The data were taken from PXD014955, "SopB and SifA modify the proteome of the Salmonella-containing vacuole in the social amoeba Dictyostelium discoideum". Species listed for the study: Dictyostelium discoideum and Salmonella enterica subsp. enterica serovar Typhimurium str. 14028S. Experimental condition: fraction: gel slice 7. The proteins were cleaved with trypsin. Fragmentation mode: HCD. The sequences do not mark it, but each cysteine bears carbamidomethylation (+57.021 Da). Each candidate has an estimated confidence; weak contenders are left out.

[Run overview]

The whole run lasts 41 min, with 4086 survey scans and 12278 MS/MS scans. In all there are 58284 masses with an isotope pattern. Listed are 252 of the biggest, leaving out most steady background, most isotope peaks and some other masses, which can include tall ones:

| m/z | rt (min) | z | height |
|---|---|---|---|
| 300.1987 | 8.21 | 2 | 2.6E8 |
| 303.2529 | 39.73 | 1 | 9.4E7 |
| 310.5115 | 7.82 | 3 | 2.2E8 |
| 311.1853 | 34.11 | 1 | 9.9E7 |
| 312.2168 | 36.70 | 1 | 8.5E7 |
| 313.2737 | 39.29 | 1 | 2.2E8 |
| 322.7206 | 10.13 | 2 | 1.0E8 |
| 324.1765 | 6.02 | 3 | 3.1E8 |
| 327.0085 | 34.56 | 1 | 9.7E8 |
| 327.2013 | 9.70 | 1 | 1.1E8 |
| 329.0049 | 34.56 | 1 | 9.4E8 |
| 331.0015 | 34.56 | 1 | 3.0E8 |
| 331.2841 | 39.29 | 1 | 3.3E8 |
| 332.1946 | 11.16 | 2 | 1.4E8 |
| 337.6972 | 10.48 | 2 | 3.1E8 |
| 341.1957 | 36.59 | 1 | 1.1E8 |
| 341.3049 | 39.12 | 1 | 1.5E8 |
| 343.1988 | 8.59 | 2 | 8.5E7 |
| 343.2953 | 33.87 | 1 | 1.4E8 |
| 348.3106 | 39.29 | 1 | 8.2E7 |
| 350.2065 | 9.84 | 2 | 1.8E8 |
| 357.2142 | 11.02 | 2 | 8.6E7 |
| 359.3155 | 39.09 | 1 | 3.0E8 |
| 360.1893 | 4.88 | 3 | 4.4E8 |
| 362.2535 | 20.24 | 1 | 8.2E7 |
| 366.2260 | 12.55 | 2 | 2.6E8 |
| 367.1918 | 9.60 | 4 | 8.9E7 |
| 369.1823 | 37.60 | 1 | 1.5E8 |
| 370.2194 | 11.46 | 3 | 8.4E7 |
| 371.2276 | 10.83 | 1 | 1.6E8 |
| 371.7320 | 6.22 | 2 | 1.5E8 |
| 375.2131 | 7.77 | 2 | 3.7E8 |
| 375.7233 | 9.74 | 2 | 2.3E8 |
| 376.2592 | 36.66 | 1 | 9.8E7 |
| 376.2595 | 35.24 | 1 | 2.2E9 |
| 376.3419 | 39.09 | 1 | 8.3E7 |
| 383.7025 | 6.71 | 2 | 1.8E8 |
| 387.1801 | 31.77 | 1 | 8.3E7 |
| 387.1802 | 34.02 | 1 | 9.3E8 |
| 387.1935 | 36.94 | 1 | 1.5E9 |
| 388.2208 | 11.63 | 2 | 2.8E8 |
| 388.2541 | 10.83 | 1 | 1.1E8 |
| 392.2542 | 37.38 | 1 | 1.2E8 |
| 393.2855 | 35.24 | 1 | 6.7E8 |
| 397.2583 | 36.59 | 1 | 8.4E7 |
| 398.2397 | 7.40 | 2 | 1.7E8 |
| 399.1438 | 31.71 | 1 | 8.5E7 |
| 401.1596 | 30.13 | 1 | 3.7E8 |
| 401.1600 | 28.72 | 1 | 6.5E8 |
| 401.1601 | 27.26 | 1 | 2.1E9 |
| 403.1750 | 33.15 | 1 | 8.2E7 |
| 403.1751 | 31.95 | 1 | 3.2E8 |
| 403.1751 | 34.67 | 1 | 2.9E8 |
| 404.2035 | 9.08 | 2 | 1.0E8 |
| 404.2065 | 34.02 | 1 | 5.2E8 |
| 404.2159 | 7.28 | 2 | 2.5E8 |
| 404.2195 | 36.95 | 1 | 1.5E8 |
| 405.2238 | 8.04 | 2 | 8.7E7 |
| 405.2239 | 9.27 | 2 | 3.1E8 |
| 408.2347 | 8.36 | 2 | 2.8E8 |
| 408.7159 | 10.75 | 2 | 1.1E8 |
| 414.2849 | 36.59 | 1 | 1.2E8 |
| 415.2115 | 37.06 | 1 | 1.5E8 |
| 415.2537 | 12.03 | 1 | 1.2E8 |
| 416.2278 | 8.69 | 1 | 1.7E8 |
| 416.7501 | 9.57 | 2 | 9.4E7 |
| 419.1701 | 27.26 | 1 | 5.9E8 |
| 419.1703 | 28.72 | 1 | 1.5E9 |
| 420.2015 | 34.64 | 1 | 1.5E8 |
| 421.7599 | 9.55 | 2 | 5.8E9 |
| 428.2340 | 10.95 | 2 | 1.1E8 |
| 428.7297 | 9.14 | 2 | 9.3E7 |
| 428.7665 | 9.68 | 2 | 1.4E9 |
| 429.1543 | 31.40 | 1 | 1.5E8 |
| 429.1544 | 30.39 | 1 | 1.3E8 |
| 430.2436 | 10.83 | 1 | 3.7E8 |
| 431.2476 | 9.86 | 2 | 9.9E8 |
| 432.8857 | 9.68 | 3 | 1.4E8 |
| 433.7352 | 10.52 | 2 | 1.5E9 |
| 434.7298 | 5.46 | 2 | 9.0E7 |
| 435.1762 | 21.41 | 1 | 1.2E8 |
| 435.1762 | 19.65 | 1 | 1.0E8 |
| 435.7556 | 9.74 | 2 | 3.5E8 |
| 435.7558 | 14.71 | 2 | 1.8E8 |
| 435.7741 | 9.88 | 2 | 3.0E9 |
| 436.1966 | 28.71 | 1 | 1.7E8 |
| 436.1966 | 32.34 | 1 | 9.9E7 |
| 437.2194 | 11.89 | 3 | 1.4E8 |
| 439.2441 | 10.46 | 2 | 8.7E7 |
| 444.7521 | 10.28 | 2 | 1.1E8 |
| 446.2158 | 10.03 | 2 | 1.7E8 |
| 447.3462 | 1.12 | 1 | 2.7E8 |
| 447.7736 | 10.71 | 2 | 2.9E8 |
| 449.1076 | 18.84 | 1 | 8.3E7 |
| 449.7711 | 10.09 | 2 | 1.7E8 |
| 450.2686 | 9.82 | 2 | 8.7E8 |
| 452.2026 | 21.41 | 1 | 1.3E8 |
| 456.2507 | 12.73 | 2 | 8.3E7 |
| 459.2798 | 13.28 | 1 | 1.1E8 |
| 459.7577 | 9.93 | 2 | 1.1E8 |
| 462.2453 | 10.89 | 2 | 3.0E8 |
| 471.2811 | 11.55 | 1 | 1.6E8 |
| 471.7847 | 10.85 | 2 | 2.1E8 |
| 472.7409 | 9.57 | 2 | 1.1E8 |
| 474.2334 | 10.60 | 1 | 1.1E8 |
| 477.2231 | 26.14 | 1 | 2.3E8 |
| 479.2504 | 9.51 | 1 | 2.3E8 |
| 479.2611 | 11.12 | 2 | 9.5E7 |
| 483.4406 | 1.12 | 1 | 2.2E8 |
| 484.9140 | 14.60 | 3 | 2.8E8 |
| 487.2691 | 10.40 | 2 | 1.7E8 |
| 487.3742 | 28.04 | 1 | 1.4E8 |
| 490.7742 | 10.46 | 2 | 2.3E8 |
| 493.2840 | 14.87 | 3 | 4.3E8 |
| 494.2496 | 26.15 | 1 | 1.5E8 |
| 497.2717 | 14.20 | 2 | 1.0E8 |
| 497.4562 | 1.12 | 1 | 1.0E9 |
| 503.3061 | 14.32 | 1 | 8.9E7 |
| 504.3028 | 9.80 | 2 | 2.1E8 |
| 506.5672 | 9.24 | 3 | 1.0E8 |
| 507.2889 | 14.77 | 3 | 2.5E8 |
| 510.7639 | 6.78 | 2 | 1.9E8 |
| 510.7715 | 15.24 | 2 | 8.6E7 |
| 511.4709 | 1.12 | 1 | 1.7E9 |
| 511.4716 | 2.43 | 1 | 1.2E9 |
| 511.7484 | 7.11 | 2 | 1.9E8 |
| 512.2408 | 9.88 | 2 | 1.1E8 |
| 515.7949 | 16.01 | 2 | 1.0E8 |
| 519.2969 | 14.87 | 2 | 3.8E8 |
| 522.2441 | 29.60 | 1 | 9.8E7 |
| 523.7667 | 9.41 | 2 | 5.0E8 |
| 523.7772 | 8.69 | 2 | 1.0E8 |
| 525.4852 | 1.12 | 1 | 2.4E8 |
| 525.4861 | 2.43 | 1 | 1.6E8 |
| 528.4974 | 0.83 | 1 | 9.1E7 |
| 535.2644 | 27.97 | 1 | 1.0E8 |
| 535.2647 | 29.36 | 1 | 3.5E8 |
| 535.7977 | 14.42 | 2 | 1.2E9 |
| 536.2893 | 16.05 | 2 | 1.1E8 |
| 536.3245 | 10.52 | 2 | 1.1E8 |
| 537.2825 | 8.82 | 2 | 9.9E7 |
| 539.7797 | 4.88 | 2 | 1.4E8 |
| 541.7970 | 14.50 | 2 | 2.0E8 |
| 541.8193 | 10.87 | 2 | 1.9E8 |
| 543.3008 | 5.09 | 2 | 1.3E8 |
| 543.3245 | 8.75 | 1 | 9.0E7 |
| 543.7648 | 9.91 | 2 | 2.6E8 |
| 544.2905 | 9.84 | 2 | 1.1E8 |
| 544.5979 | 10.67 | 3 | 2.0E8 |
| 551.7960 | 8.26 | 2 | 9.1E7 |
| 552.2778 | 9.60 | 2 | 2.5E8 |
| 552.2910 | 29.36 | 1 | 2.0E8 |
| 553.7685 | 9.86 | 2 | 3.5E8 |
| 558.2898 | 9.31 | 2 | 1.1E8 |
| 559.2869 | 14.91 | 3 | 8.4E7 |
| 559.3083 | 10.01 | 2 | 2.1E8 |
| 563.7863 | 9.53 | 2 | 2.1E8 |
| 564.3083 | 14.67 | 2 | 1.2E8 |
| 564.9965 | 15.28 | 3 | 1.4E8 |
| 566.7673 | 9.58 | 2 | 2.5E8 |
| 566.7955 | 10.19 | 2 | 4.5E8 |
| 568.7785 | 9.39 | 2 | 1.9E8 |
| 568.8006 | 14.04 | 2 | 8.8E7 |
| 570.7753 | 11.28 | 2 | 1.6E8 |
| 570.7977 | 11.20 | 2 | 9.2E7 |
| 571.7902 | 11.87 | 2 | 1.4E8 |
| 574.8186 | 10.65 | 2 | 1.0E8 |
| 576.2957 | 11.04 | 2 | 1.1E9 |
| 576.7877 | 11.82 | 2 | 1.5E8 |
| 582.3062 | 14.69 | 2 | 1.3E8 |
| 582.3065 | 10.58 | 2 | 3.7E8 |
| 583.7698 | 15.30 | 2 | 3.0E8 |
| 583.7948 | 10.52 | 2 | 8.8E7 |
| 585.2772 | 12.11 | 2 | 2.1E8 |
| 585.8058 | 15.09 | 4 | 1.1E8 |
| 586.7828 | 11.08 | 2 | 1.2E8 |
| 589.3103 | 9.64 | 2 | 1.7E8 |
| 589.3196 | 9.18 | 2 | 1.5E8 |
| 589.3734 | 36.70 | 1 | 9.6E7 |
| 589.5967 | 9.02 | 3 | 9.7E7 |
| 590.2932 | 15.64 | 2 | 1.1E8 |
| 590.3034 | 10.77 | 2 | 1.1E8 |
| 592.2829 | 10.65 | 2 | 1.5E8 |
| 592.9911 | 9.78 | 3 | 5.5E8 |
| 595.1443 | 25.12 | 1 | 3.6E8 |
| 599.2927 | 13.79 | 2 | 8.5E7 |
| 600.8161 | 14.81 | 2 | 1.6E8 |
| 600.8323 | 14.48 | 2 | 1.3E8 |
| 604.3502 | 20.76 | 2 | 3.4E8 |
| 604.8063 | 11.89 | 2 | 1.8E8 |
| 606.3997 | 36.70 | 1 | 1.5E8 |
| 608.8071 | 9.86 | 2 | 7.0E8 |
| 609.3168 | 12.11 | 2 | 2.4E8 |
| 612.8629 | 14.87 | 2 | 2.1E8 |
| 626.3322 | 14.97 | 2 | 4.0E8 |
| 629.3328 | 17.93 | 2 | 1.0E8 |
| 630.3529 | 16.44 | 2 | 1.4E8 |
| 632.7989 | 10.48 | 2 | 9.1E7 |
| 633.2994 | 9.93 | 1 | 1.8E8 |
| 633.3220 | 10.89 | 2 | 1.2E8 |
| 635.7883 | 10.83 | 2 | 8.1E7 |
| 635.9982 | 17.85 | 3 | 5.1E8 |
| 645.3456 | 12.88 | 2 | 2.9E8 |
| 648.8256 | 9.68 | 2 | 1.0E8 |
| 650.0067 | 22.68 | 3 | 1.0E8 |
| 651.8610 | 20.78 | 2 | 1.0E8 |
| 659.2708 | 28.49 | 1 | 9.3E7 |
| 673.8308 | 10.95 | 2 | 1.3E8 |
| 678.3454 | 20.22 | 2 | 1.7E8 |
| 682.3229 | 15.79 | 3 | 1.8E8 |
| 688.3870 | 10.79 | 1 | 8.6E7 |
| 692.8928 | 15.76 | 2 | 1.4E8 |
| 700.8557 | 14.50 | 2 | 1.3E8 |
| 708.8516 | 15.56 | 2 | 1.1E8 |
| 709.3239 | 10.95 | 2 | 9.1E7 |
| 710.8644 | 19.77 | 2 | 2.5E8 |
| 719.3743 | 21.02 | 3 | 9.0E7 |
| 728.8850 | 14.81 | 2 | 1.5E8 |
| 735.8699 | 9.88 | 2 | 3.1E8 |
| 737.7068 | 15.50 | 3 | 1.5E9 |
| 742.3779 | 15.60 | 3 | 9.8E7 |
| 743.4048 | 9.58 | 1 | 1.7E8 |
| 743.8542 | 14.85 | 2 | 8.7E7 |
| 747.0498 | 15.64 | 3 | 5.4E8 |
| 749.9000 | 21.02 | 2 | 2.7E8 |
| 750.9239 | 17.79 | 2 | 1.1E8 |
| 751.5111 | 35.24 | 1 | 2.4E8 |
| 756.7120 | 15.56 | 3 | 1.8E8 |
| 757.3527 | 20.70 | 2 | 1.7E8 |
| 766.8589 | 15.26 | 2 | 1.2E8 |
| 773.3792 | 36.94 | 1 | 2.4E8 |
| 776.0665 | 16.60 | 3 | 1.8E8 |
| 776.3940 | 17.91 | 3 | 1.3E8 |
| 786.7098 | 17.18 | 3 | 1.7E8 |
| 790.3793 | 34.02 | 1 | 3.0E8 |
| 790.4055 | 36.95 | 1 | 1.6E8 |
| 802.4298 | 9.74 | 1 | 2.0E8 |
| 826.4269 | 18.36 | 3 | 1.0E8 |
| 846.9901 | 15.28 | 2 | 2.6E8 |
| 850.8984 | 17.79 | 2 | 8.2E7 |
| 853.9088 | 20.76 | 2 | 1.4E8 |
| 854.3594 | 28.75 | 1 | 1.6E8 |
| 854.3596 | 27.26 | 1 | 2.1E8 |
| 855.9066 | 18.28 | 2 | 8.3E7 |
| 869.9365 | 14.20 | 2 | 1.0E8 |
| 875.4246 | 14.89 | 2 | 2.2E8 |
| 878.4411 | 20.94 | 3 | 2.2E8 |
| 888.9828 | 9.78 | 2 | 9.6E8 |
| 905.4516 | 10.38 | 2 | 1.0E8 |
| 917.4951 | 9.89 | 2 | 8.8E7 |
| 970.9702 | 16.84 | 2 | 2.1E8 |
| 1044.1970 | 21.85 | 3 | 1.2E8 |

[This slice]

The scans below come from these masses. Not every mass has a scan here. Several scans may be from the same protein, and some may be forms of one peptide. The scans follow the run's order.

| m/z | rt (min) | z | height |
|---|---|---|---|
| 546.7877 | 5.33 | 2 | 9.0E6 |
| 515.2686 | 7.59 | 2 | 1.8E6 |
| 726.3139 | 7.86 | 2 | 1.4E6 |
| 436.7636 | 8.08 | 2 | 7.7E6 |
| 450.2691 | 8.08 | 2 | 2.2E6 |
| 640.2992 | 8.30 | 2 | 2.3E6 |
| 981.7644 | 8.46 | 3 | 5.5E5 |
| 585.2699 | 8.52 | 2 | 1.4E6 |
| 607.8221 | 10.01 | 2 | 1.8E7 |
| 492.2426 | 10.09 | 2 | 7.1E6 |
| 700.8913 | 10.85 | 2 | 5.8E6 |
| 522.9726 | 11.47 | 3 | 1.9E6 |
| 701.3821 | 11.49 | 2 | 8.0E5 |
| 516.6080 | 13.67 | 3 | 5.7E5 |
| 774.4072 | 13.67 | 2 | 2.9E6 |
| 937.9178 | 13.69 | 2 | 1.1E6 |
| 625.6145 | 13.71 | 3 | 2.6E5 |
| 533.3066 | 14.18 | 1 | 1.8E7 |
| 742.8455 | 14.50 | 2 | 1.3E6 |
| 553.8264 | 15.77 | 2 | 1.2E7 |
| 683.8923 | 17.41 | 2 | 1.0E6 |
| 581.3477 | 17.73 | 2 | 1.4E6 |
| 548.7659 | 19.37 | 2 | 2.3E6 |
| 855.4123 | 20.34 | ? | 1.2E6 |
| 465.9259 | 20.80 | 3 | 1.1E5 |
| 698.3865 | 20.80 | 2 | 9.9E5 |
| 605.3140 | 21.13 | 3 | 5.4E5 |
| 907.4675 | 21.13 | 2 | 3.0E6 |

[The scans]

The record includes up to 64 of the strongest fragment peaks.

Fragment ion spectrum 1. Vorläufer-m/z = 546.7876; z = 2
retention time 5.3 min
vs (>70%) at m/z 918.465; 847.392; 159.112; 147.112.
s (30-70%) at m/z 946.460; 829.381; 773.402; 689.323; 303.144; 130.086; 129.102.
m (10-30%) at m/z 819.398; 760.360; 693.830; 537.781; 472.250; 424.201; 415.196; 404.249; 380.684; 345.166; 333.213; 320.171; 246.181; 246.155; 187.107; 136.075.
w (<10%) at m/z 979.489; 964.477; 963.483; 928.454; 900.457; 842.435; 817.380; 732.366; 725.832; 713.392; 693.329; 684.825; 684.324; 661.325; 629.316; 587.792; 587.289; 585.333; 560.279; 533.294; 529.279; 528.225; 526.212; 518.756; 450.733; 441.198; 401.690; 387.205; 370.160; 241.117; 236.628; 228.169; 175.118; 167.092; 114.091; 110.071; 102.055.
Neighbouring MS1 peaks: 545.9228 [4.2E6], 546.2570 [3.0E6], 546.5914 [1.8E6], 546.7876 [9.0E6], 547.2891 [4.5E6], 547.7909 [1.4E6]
Putative peptide: unassigned

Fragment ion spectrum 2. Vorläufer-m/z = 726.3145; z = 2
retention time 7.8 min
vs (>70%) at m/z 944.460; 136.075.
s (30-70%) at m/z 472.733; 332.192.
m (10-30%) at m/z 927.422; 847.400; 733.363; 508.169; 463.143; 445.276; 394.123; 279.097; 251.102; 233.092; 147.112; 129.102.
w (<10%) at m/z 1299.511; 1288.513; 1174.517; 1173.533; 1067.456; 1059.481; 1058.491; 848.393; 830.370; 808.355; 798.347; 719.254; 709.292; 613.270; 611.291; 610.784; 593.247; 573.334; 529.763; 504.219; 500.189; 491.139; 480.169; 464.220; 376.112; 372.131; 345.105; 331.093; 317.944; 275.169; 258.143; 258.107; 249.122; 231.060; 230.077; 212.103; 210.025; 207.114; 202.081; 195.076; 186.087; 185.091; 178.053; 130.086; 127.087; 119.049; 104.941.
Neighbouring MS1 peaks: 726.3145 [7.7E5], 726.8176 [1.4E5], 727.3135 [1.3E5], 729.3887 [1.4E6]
Putative peptide: YDDNPNCQLGQK, probability 99%
Source protein: ALA-interacting subunit (DDB_G0276567, Q551J1)
Peak assignments:
- 129.102: y1-H2O
- 130.086: y1-NH3
- 136.075: immonium Y
- 147.112: y1
- 186.087: internal GQ
- 202.081: internal DN-CO
- 212.103: internal NP
- 230.077: internal DN
- 231.060: internal DD
- 251.102: a2
- 258.143: y2-NH3
- 275.169: y2
- 279.097: b2
- 332.192: y3
- 345.105: internal DDN
- 372.131: internal PNC
- 376.112: b3-H2O
- 394.123: b3
- 445.276: y4
- 464.220: y8-NH3^2+
- 472.733: y8^2+
- 480.169: a4
- 491.139: b4-NH3
- 500.189: internal PNCQ
- 508.169: b4
- 573.334: y5
- 613.270: internal PNCQL
- 719.254: b6
- 733.363: y6
- 847.400: y7
- 944.460: y8
- 1058.491: y9
- 1173.533: y10

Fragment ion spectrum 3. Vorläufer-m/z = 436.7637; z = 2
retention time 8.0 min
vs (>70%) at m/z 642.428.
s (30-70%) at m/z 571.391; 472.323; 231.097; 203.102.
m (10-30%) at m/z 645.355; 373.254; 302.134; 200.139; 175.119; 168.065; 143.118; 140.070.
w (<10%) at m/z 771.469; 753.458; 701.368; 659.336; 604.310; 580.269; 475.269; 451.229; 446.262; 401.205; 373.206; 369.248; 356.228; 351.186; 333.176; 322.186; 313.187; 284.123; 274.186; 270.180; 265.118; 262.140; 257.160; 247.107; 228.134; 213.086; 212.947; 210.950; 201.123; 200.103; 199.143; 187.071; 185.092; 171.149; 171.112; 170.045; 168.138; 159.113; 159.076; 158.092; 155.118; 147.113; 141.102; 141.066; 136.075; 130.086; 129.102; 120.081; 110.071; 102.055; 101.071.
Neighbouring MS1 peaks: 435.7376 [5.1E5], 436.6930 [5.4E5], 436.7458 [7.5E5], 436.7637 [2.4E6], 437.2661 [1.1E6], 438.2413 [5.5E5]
Putative peptide: TEAVVVVR, probability 99%
Source protein: Eukaryotic translation initiation factor 2 subunit 1 (eif2s1, Q869N9)
Peak assignments:
- 102.055: immonium E
- 143.118: internal AV-CO
- 158.092: y1-NH3
- 171.112: internal AV
- 171.149: internal VV-CO
- 175.119: y1
- 199.143: internal VV
- 203.102: a2
- 213.086: b2-H2O
- 231.097: b2
- 257.160: y2-NH3
- 270.180: internal AVV
- 274.186: y2
- 284.123: b3-H2O
- 302.134: b3
- 356.228: y3-NH3
- 369.248: internal AVVV
- 373.206: a4
- 373.254: y3
- 401.205: b4
- 472.323: y4
- 571.391: y5
- 642.428: y6
- 753.458: y7-H2O
- 771.469: y7

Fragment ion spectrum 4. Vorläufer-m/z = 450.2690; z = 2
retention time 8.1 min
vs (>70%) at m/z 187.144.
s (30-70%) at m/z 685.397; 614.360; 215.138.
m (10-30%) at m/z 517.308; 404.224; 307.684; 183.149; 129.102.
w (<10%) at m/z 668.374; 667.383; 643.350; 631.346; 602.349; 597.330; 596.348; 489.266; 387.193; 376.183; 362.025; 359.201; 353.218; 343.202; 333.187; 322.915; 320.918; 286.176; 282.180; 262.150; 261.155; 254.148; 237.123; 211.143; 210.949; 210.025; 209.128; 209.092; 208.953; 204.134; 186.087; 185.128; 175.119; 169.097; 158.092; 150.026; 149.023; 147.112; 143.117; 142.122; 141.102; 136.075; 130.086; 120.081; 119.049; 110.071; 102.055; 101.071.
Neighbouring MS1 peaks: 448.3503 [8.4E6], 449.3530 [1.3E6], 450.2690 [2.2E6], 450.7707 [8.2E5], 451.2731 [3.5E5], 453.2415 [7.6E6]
Putative peptide: TIAPIAASR, probability 99%
Source protein: Peroxisomal multifunctional enzyme A (mfeA, Q9NKW1)
Peak assignments:
- 141.102: internal AP-CO
- 158.092: y1-NH3
- 169.097: internal AP
- 175.119: y1
- 183.149: internal PI-CO
- 185.128: internal IA
- 187.144: a2
- 211.143: internal PI
- 215.138: b2
- 262.150: y2
- 282.180: internal IAP
- 286.176: b3
- 307.684: y6^2+
- 333.187: y3
- 343.202: y7^2+
- 353.218: internal APIA
- 387.193: y4-NH3
- 404.224: y4
- 517.308: y5
- 596.348: y6-H2O
- 597.330: y6-NH3
- 614.360: y6
- 667.383: y7-H2O
- 668.374: y7-NH3
- 685.397: y7

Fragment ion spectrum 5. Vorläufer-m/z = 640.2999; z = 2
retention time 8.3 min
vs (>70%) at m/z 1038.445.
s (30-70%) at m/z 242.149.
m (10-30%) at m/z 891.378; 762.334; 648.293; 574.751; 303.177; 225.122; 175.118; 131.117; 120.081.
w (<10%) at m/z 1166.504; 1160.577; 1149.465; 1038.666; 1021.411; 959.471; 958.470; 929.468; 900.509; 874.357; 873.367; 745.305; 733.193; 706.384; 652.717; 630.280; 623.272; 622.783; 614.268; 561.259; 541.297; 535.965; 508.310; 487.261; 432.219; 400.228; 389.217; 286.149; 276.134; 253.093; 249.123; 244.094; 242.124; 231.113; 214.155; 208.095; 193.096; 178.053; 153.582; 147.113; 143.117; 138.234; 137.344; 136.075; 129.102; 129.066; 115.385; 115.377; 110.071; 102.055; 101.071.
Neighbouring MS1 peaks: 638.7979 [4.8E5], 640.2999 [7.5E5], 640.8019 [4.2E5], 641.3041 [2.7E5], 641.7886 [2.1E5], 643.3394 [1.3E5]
Putative peptide: IQFENSEEQR, probability 99%
Source protein: C2H2-type zinc finger-containing protein (DDB_G0290029, Q54GN9)
Peak assignments:
- 101.071: immonium Q
- 102.055: immonium E
- 120.081: immonium F
- 175.118: y1
- 214.155: a2
- 225.122: b2-NH3
- 242.149: b2
- 244.094: internal EN
- 276.134: internal QF
- 286.149: y2-NH3
- 303.177: y2
- 389.217: b3
- 432.219: y3
- 561.259: y4
- 574.751: y9-H2O^2+
- 630.280: y5-H2O
- 648.293: y5
- 745.305: y6-NH3
- 762.334: y6
- 873.367: y7-H2O
- 874.357: y7-NH3
- 891.378: y7
- 1021.411: y8-NH3
- 1038.445: y8
- 1166.504: y9

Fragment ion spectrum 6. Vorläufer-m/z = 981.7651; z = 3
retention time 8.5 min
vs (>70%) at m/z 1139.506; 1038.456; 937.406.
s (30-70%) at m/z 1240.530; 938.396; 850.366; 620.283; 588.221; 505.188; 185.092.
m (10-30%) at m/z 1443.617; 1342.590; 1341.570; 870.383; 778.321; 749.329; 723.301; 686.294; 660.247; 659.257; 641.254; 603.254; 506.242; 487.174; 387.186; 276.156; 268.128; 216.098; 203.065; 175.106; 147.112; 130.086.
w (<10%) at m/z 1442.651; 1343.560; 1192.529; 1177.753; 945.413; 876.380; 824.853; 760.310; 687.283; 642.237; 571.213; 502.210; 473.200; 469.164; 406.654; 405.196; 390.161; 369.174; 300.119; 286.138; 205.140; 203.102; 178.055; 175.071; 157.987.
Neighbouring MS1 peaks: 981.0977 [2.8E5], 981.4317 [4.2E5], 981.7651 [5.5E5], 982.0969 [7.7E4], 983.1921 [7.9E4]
Putative peptide: DSSNTTATTTTTDTTTTTTTSTENTEEK isolated at M+2, probability 99%
Source protein: Density-regulated protein homolog (denr, Q54WG0)
Peak assignments:
- 130.086: y1-NH3
- 147.112: y1
- 175.071: a2
- 203.065: b2
- 203.102: y3^2+
- 216.098: internal NT
- 276.156: y2
- 387.186: y3-H2O
- 390.161: internal SSNT
- 405.196: y3
- 487.174: b5-H2O
- 505.188: b5
- 506.242: y4
- 588.221: b6-H2O
- 603.254: y5-NH3
- 620.283: y5
- 659.257: b7-H2O
- 660.247: b7-NH3
- 749.329: y6
- 760.310: b8-H2O
- 778.321: b8
- 850.366: y7
- 937.406: y8
- 1038.456: y9
- 1139.506: y10
- 1240.530: y11
- 1442.651: y13

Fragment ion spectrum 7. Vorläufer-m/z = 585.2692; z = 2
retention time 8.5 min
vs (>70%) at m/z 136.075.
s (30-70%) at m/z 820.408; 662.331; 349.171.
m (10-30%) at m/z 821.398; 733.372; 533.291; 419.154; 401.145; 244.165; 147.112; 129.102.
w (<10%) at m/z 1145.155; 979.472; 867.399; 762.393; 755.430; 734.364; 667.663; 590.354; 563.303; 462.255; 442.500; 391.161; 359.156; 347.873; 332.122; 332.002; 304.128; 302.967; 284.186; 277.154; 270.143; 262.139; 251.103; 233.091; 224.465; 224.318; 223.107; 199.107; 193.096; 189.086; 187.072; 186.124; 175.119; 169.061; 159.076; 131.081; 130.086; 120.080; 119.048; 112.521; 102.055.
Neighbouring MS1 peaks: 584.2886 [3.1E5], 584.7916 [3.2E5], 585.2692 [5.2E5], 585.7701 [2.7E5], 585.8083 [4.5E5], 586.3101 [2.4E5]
Putative peptide: EGYSAEAISDK, probability 99%
Source protein: Probable flavin-containing monoamine oxidase A (maoA, Q54IT3)
Peak assignments:
- 102.055: a1
- 129.102: y1-H2O
- 130.086: y1-NH3
- 136.075: immonium Y
- 147.112: y1
- 159.076: a2
- 169.061: b2-H2O
- 187.072: b2
- 223.107: internal YS-CO
- 233.091: internal YS-H2O
- 251.103: internal YS
- 262.139: y2
- 332.122: b3-H2O
- 349.171: y3
- 359.156: internal SAEA
- 419.154: b4-H2O
- 462.255: y4
- 533.291: y5
- 662.331: y6
- 733.372: y7
- 820.408: y8

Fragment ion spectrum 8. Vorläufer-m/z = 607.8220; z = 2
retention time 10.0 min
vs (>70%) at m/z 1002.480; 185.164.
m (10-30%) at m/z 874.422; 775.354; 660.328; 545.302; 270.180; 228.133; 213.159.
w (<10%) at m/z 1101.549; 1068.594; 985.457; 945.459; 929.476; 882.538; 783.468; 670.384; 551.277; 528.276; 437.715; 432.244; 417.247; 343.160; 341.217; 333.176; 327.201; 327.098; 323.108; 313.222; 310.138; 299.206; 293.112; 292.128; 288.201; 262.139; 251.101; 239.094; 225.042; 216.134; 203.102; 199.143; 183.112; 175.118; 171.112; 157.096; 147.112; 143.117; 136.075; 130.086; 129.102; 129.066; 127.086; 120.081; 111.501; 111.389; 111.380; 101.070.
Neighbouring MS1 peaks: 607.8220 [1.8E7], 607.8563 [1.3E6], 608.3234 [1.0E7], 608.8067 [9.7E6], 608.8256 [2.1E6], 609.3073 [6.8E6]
Putative peptide: IVGAVDDQELR, probability 99%
Source protein: Eukaryotic translation initiation factor 2 subunit 1 (eif2s1, Q869N9)
Peak assignments:
- 101.070: immonium Q
- 129.066: internal GA
- 129.102: internal VG-CO
- 143.117: internal AV-CO
- 157.096: internal VG
- 171.112: internal AV
- 175.118: y1
- 185.164: a2
- 213.159: b2
- 228.133: internal VGA
- 270.180: b3
- 288.201: y2
- 313.222: a4
- 327.201: internal VGAV
- 341.217: b4
- 343.160: internal GAVD
- 417.247: y3
- 437.715: y7^2+
- 528.276: y4-NH3
- 545.302: y4
- 551.277: y10^2+
- 660.328: y5
- 775.354: y6
- 874.422: y7
- 945.459: y8
- 985.457: y9-NH3
- 1002.480: y9
- 1101.549: y10

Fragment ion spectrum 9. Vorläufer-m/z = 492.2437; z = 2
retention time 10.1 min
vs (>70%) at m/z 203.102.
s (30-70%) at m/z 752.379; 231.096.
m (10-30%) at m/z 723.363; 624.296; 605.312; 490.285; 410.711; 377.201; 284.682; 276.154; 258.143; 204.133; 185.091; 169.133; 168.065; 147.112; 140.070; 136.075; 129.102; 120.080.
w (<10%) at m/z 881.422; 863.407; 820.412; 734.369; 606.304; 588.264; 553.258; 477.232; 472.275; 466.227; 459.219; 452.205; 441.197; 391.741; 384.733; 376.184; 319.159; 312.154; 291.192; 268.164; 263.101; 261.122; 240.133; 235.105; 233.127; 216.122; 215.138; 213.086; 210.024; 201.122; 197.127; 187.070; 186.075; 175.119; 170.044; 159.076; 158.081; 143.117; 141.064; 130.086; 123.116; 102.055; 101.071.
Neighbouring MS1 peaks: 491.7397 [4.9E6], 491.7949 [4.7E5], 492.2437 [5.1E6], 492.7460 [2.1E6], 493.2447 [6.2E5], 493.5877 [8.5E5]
Putative peptide: YPVASFDGK, probability 99%
Source protein: ALA-interacting subunit (DDB_G0276567, Q551J1)
Peak assignments:
- 120.080: immonium F
- 129.102: y1-H2O
- 130.086: y1-NH3
- 136.075: immonium Y
- 147.112: y1
- 204.133: y2
- 233.127: a2
- 240.133: internal VAS-H2O
- 258.143: internal VAS
- 261.122: b2
- 268.164: internal PVA
- 319.159: y3
- 410.711: y8^2+
- 466.227: y4
- 553.258: y5
- 624.296: y6
- 723.363: y7
- 820.412: y8
Probable second peptide in the scan: TEFDLTEK (2+, m/z 491.74): b2 231.096, y2 276.154, y3 377.201, y4 490.285, y5 605.312, y6 752.379, y7 881.422

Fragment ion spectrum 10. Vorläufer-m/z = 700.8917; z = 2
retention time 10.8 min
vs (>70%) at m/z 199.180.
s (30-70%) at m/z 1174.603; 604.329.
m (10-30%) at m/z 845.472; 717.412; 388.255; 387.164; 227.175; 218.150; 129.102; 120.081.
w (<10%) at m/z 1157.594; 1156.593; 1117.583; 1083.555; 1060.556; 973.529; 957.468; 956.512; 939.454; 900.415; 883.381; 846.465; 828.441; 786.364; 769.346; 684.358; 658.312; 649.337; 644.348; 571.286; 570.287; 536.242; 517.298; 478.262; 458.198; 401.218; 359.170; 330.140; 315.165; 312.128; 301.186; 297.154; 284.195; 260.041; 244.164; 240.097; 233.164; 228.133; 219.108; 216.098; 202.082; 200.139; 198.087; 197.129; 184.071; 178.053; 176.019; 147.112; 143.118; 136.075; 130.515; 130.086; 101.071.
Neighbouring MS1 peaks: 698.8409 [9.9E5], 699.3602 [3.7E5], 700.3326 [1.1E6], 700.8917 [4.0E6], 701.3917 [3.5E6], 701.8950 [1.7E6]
Putative peptide: LIGGSQQISEGLAK, probability 99%
Source protein: Probable flavin-containing monoamine oxidase A (maoA, Q54IT3)
Peak assignments:
- 101.071: immonium Q
- 129.102: y1-H2O
- 130.086: y1-NH3
- 147.112: y1
- 184.071: internal GGS-H2O
- 198.087: internal SQ-H2O
- 199.180: a2
- 200.139: y2-H2O
- 202.082: internal GGS
- 216.098: internal SQ
- 218.150: y2
- 227.175: b2
- 228.133: internal IGG
- 284.195: b3
- 315.165: internal IGGS
- 330.140: internal GGSQ
- 388.255: y4
- 478.262: y9-H2O^2+
- 517.298: y5
- 604.329: y6
- 644.348: y13^2+
- 717.412: y7
- 828.441: y8-NH3
- 845.472: y8
- 973.529: y9
- 1060.556: y10
- 1117.583: y11
- 1156.593: y12-H2O
- 1157.594: y12-H2O iso1
- 1174.603: y12

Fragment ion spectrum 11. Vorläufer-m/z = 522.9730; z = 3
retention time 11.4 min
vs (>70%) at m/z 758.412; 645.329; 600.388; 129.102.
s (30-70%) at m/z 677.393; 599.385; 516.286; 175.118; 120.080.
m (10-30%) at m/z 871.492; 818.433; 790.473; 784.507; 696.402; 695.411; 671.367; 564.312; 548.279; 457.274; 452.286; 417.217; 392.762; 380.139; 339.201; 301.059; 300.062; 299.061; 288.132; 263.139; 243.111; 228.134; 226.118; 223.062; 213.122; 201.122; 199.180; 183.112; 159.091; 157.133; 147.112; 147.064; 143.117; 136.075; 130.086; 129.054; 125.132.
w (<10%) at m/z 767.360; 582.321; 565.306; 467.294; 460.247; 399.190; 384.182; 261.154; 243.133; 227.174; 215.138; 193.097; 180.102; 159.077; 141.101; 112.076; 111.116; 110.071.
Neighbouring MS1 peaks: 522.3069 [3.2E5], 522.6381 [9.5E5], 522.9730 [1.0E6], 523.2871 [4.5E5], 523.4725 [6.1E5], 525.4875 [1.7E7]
Putative peptide: EVKPQIIIEVNQR isolated at M+1, probability 99%
Source protein: Density-regulated protein homolog (denr, Q54WG0)
Peak assignments:
- 175.118: y1
- 201.122: a2
- 339.201: b3-H2O
- 417.217: y3
- 452.286: b8-H2O^2+
- 467.294: internal KPQI
- 516.286: y4
- 564.312: b5-H2O
- 582.321: b5
- 645.329: y5
- 677.393: b6-H2O
- 695.411: b6
- 696.402: b12^2+
- 758.412: y6
- 790.473: b7-H2O
- 871.492: y7

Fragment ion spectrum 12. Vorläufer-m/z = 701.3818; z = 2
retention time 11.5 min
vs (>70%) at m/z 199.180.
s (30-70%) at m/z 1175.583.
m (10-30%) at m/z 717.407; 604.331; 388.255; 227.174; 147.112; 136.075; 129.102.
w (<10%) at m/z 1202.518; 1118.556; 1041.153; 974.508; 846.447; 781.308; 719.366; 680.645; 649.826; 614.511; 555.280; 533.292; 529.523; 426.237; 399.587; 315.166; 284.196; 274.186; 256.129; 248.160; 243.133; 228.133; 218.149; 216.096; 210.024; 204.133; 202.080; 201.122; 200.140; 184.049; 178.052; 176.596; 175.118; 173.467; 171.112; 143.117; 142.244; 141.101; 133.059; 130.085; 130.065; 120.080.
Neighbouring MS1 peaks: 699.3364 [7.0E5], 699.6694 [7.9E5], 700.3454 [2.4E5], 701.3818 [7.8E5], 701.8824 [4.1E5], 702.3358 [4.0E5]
Relative to scan 10, the neutral mass is about 0.98 Da heavier. The peaks in common include scan 10's b2, b3, y1, y2, y4, y6 and y7. Shifted by that mass: scan 10's y8 to 846.447, y9 to 974.508, y11 to 1118.556, y12 to 1175.583.
Putative peptide: LIGGSQQ[Deamidated]ISEGLAK, probability 95%
Source protein: Probable flavin-containing monoamine oxidase A (maoA, Q54IT3)
Peak assignments:
- 129.102: y1-H2O
- 130.085: y1-NH3
- 143.117: internal IG-CO
- 147.112: y1
- 171.112: internal IG
- 199.180: a2
- 200.140: y2-H2O
- 201.122: y2-NH3
- 202.080: internal GGS
- 216.096: internal SQ
- 218.149: y2
- 227.174: b2
- 228.133: internal IGG
- 243.133: internal Q[Deamidated]I
- 284.196: b3
- 315.166: internal IGGS
- 388.255: y4
- 604.331: y6
- 717.407: y7
- 846.447: y8
- 974.508: y9
- 1118.556: y11
- 1175.583: y12

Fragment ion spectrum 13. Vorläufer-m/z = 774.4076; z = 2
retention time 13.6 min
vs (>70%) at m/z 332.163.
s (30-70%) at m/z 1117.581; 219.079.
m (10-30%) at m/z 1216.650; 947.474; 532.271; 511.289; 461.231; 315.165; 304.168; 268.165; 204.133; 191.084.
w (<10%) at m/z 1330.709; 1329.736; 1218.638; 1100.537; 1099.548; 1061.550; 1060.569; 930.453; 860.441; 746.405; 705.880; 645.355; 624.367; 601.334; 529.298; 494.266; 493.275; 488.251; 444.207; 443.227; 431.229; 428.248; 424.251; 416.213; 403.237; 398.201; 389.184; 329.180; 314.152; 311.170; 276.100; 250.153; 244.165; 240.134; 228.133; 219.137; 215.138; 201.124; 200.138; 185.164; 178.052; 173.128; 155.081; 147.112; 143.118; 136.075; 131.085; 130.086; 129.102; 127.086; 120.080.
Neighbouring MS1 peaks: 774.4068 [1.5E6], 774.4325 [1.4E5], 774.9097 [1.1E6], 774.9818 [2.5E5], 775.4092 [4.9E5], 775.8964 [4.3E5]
Putative peptide: M[Oxidation]ALVGLSNTLAQEGK, probability 99%
Source protein: Peroxisomal multifunctional enzyme A (mfeA, Q9NKW1)
Peak assignments:
- 129.102: y1-H2O
- 130.086: y1-NH3
- 147.112: y1
- 155.081: b2-CH4SO
- 173.128: internal LS-CO
- 191.084: a2
- 201.124: internal LS
- 204.133: y2
- 215.138: internal TL
- 219.079: b2
- 268.165: b3-CH4SO
- 304.168: a3
- 311.170: internal NTL-H2O
- 314.152: b3-H2O
- 315.165: y3-H2O
- 329.180: internal NTL
- 332.163: b3
- 403.237: a4
- 416.213: internal LSNT
- 424.251: b5-CH4SO
- 431.229: b4
- 443.227: y4-H2O
- 444.207: y4-NH3
- 461.231: y4
- 488.251: b5
- 532.271: y5
- 601.334: b6
- 624.367: b7-CH4SO
- 645.355: y6
- 746.405: y7
- 860.441: y8
- 930.453: y9-NH3
- 947.474: y9
- 1060.569: y10
- 1117.581: y11
- 1216.650: y12
- 1329.736: y13

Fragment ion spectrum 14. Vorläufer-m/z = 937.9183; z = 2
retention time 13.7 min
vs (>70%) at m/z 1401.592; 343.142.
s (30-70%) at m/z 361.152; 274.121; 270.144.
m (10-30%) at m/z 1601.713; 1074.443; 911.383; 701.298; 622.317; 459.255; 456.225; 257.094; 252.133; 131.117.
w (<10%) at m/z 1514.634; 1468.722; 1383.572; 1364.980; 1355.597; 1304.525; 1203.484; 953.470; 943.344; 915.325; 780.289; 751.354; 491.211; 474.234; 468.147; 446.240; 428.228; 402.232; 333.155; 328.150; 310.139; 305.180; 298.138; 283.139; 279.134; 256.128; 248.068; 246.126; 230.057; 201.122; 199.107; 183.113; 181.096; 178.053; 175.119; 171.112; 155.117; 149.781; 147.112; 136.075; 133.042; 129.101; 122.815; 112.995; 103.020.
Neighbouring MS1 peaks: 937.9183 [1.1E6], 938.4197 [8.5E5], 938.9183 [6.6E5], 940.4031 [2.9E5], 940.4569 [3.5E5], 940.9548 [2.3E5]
Putative peptide: ICSLPTEYCEYGPSAK, probability 99%
Source protein: Density-regulated protein homolog (denr, Q54WG0)
Peak assignments:
- 129.101: y1-H2O
- 133.042: immonium C(cam)
- 136.075: immonium Y
- 147.112: y1
- 171.112: internal PT-CO
- 181.096: internal PT-H2O
- 199.107: internal PT
- 201.122: y2-NH3
- 230.057: internal CS-H2O
- 246.126: a2
- 248.068: internal CS
- 256.128: internal PSA
- 274.121: b2
- 305.180: y3
- 310.139: internal PTE-H2O
- 328.150: internal PTE
- 333.155: a3
- 343.142: b3-H2O
- 361.152: b3
- 402.232: y4
- 446.240: a4
- 456.225: b4-H2O
- 459.255: y5
- 474.234: b4
- 491.211: internal PTEY
- 622.317: y6
- 701.298: y12^2+
- 751.354: y7
- 911.383: y8
- 1074.443: y9
- 1203.484: y10
- 1304.525: y11
- 1383.572: y12-H2O
- 1401.592: y12
- 1601.713: y14

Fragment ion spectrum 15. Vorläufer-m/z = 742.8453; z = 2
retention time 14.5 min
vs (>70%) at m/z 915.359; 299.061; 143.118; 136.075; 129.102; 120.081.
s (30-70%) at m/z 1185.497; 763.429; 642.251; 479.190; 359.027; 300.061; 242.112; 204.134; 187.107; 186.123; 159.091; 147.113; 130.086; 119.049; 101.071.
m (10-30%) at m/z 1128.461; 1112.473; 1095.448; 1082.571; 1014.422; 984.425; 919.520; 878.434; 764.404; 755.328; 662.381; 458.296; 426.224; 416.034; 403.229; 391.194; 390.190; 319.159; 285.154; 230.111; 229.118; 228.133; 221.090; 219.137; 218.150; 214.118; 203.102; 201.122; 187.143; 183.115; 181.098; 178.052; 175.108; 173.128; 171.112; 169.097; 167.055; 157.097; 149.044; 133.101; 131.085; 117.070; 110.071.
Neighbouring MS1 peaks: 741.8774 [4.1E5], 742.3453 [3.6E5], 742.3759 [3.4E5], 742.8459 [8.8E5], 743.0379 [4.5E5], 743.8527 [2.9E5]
Putative peptide: VSIGNVCLYCN[Deamidated]GK, probability 99%
Source protein: C2H2-type zinc finger-containing protein (DDB_G0290029, Q54GN9)
Peak assignments:
- 129.102: y1-H2O
- 130.086: y1-NH3
- 136.075: immonium Y
- 147.113: y1
- 169.097: b2-H2O
- 186.123: y2-H2O
- 187.107: b2
- 204.134: y2
- 285.154: internal IGN
- 319.159: y3
- 479.190: y4
- 642.251: y5
- 755.328: y6
- 915.359: y7
- 1014.422: y8
- 1128.461: y9
- 1185.497: y10

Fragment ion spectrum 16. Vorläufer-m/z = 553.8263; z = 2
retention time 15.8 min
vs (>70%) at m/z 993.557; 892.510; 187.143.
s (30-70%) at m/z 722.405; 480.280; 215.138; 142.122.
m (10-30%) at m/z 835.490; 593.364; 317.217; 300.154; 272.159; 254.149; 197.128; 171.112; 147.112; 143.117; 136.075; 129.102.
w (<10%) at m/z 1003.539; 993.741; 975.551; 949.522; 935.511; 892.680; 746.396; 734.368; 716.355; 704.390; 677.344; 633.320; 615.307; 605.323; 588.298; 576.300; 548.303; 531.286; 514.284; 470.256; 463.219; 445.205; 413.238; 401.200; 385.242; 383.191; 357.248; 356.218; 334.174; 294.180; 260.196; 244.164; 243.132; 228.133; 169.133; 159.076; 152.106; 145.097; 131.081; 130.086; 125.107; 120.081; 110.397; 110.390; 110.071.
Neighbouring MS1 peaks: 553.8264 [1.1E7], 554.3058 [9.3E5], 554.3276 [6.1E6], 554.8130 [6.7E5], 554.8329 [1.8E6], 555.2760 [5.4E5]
Putative peptide: ITGLELYGIK, probability 99%
Source protein: Density-regulated protein homolog (denr, Q54WG0)
Peak assignments:
- 129.102: y1-H2O
- 130.086: y1-NH3
- 131.081: internal TG-CO
- 136.075: immonium Y
- 143.117: internal GL-CO
- 147.112: y1
- 159.076: internal TG
- 171.112: internal GL
- 187.143: a2
- 197.128: b2-H2O
- 215.138: b2
- 243.132: internal LE
- 244.164: a3
- 254.149: b3-H2O
- 260.196: y2
- 272.159: b3
- 300.154: internal GLE
- 317.217: y3
- 334.174: internal LYG
- 356.218: internal LEL
- 357.248: a4
- 385.242: b4
- 401.200: internal TGLE
- 413.238: internal GLEL
- 463.219: internal ELYG
- 480.280: y4
- 514.284: b5
- 593.364: y5
- 704.390: y6-H2O
- 722.405: y6
- 835.490: y7
- 892.510: y8
- 975.551: y9-H2O
- 993.557: y9

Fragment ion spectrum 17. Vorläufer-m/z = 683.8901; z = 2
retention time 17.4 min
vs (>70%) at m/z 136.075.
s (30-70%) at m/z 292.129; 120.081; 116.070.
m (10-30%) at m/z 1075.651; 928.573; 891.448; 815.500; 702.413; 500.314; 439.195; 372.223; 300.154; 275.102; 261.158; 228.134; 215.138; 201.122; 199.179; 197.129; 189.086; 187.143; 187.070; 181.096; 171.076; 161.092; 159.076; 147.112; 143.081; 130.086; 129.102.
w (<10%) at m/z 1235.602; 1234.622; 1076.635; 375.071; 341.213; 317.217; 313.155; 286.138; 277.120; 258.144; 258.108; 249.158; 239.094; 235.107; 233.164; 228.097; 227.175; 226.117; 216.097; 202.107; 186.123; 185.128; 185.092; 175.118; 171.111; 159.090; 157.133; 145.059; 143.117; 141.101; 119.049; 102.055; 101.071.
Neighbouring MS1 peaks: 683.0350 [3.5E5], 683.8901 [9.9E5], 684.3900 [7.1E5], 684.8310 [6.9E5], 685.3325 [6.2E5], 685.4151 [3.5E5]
Putative peptide: YQFLISAVQAVK, probability 95%
Source protein: Uncharacterized protein (DDB_G0292230, Q54DJ7)
Peak assignments:
- 101.071: immonium Q
- 120.081: immonium F
- 129.102: y1-H2O
- 130.086: y1-NH3
- 136.075: immonium Y
- 143.117: internal AV-CO
- 147.112: y1
- 159.076: internal SA
- 171.111: internal AV
- 199.179: internal LI-CO
- 201.122: internal IS
- 227.175: internal LI
- 228.134: internal VQ
- 233.164: internal FL-CO
- 258.144: internal SAV
- 261.158: internal FL
- 275.102: b2-NH3
- 292.129: b2
- 317.217: y3
- 439.195: b3
- 702.413: y7
- 815.500: y8
- 928.573: y9
- 1075.651: y10

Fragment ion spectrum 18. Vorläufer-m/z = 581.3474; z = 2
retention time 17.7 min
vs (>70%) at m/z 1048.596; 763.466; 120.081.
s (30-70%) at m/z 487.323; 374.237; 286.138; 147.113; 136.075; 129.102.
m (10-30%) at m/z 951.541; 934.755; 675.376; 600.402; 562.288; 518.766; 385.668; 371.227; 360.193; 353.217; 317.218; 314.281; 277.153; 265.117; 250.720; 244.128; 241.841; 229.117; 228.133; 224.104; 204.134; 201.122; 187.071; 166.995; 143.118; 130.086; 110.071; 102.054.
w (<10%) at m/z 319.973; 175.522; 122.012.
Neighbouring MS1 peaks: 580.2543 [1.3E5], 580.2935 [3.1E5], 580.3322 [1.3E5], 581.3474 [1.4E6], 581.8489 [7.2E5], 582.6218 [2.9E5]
Putative peptide: IN[Deamidated]GIYLINIK, probability 99%
Source protein: Peroxisomal multifunctional enzyme A (mfeA, Q9NKW1)
Peak assignments:
- 129.102: y1-H2O
- 130.086: y1-NH3
- 136.075: immonium Y
- 147.113: y1
- 201.122: a2
- 228.133: internal IN
- 229.117: b2
- 277.153: internal IY
- 286.138: b3
- 374.237: y3
- 487.323: y4
- 562.288: b5
- 600.402: y5
- 675.376: b6
- 763.466: y6
- 1048.596: y9

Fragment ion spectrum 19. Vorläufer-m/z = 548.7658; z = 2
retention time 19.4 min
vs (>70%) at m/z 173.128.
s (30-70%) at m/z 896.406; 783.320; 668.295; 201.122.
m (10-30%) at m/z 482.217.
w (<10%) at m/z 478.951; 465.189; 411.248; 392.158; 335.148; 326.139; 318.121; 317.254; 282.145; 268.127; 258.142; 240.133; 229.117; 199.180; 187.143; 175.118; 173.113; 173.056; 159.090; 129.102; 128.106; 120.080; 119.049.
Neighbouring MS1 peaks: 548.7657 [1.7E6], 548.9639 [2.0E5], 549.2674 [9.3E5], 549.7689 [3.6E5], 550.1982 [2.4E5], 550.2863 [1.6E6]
Putative peptide: SIIDWFCR, probability 99%
Source protein: Probable flavin-containing monoamine oxidase A (maoA, Q54IT3)
Peak assignments:
- 120.080: immonium F
- 159.090: immonium W
- 173.128: a2
- 175.118: y1
- 201.122: b2
- 229.117: internal ID
- 318.121: y2-NH3
- 326.139: y4-NH3^2+
- 335.148: y2
- 465.189: y3-NH3
- 482.217: y3
- 668.295: y4
- 783.320: y5
- 896.406: y6

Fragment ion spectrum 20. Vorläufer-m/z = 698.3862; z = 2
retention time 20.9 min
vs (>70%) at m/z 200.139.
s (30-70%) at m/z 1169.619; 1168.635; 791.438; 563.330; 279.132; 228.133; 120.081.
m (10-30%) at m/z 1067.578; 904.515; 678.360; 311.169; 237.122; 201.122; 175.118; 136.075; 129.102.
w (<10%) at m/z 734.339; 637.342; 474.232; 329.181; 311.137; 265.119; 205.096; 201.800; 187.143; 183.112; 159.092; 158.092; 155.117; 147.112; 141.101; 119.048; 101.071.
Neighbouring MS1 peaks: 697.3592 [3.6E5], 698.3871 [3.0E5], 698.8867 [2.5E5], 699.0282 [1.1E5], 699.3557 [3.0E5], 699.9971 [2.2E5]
Putative peptide: NITYLIDFGLAR, probability 99%
Source protein: Probable serine/threonine-protein kinase DDB_G0292354 (DDB_G0292354, Q54DF7)
Peak assignments:
- 120.081: immonium F
- 136.075: immonium Y
- 158.092: y1-NH3
- 175.118: y1
- 200.139: a2
- 205.096: internal FG
- 228.133: b2
- 237.122: internal TY-CO
- 265.119: internal TY
- 311.169: b3-H2O
- 329.181: b3
- 474.232: b4-H2O
- 563.330: y5
- 678.360: y6
- 791.438: y7
- 904.515: y8
- 1067.578: y9
- 1168.635: y10

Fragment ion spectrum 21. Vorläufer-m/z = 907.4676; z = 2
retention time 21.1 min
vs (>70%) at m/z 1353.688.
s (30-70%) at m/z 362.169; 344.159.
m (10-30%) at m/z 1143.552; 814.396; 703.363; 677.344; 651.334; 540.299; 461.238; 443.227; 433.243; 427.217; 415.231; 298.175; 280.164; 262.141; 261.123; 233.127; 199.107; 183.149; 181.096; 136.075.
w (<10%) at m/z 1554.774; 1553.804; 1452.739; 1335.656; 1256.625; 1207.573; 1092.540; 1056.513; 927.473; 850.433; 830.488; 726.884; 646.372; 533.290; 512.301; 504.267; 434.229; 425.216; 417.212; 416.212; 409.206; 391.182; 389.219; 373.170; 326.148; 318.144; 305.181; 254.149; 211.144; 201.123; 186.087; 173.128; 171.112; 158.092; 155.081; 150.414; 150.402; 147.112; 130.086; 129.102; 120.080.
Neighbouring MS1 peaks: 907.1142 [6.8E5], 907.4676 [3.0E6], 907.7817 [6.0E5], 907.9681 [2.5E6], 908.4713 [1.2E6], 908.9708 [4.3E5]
Putative peptide: YPTVPLSEIYFLEDK, probability 99%
Source protein: Density-regulated protein homolog (denr, Q54WG0)
Peak assignments:
- 120.080: immonium F
- 129.102: y1-H2O
- 130.086: y1-NH3
- 136.075: immonium Y
- 147.112: y1
- 171.112: internal PT-CO
- 173.128: internal TV-CO
- 181.096: internal PT-H2O
- 183.149: internal PL-CO
- 199.107: internal PT
- 201.123: internal TV
- 211.144: internal PL
- 233.127: a2
- 261.123: b2
- 262.141: y2
- 280.164: internal PTV-H2O
- 298.175: internal PTV
- 344.159: b3-H2O
- 362.169: b3
- 373.170: y3-H2O
- 391.182: y3
- 427.217: internal PLSE
- 433.243: a4
- 443.227: b4-H2O
- 461.238: b4
- 504.267: y4
- 540.299: internal PLSEI
- 651.334: y5
- 677.344: y11^2+
- 703.363: internal PLSEIY
- 726.884: y12^2+
- 814.396: y6
- 927.473: y7
- 1056.513: y8
- 1143.552: y9
- 1256.625: y10
- 1335.656: y11-H2O
- 1353.688: y11
- 1452.739: y12
- 1553.804: y13

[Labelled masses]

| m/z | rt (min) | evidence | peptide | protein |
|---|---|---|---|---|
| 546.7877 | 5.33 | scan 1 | unknown | - |
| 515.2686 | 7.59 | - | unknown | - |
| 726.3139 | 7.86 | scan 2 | YDDNPNCQLGQK | ALA-interacting subunit (Q551J1) |
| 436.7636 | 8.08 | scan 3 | TEAVVVVR | eif2s1 |
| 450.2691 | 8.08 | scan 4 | TIAPIAASR | mfeA |
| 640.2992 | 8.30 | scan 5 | IQFENSEEQR | C2H2-type zinc finger-containing protein (Q54GN9) |
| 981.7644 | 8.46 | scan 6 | DSSNTTATTTTTDTTTTTTTSTENTEEK isolated at M+2 | denr |
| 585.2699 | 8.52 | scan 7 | EGYSAEAISDK | maoA |
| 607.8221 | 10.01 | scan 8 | IVGAVDDQELR | eif2s1 |
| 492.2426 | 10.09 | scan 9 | YPVASFDGK | ALA-interacting subunit (Q551J1) |
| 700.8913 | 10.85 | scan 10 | LIGGSQQISEGLAK | maoA |
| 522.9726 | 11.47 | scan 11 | EVKPQIIIEVNQR isolated at M+1 | denr |
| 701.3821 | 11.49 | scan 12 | LIGGSQQ[Deamidated]ISEGLAK | maoA |
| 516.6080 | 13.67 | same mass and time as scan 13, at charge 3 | M[Oxidation]ALVGLSNTLAQEGK | mfeA |
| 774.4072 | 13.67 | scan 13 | M[Oxidation]ALVGLSNTLAQEGK | mfeA |
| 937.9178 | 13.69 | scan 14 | ICSLPTEYCEYGPSAK | denr |
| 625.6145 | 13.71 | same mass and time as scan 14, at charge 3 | ICSLPTEYCEYGPSAK | denr |
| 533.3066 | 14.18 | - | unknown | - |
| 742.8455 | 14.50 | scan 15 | VSIGNVCLYCN[Deamidated]GK | C2H2-type zinc finger-containing protein (Q54GN9) |
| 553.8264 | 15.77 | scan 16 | ITGLELYGIK | denr |
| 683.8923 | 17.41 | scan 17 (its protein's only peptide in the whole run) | YQFLISAVQAVK | Uncharacterized protein (Q54DJ7) (rests on one peptide) |
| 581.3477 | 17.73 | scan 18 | IN[Deamidated]GIYLINIK | mfeA |
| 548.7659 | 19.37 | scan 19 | SIIDWFCR | maoA |
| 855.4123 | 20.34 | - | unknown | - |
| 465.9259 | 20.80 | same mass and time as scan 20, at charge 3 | NITYLIDFGLAR | DDB_G0292354 |
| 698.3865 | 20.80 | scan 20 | NITYLIDFGLAR | DDB_G0292354 |
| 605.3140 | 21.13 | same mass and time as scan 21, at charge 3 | YPTVPLSEIYFLEDK | denr |
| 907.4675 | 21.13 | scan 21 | YPTVPLSEIYFLEDK | denr |

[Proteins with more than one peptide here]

- Scans 2 and 9: 2 peptides of ALA-interacting subunit (DDB_G0276567, Q551J1). These scans cover residues 65-76 and 247-255 of its 312 residues.
- Scans 3 and 8: 2 peptides of Eukaryotic translation initiation factor 2 subunit 1 (eif2s1, Q869N9). These scans cover residues 69-76 and 289-299 of its 341 residues.
- Scans 4, 13 and 18: 3 peptides of Peroxisomal multifunctional enzyme A (mfeA, Q9NKW1). These scans cover residues 167-181, 189-197 and 353-362 of its 441 residues.
- Scans 5 and 15: 2 peptides of C2H2-type zinc finger-containing protein (DDB_G0290029, Q54GN9). These scans cover residues 17-26 and 191-203 of its 402 residues.
- Scans 6, 11, 14, 16 and 21: 5 peptides of Density-regulated protein homolog (denr, Q54WG0). These scans cover residues 21-36, 57-84, 126-138, 147-156 and 204-218 of its 224 residues.
- Scans 7, 10, 12 and 19: 3 peptides of Probable flavin-containing monoamine oxidase A (maoA, Q54IT3). These scans cover residues 162-169, 209-222 and 309-319 of its 456 residues.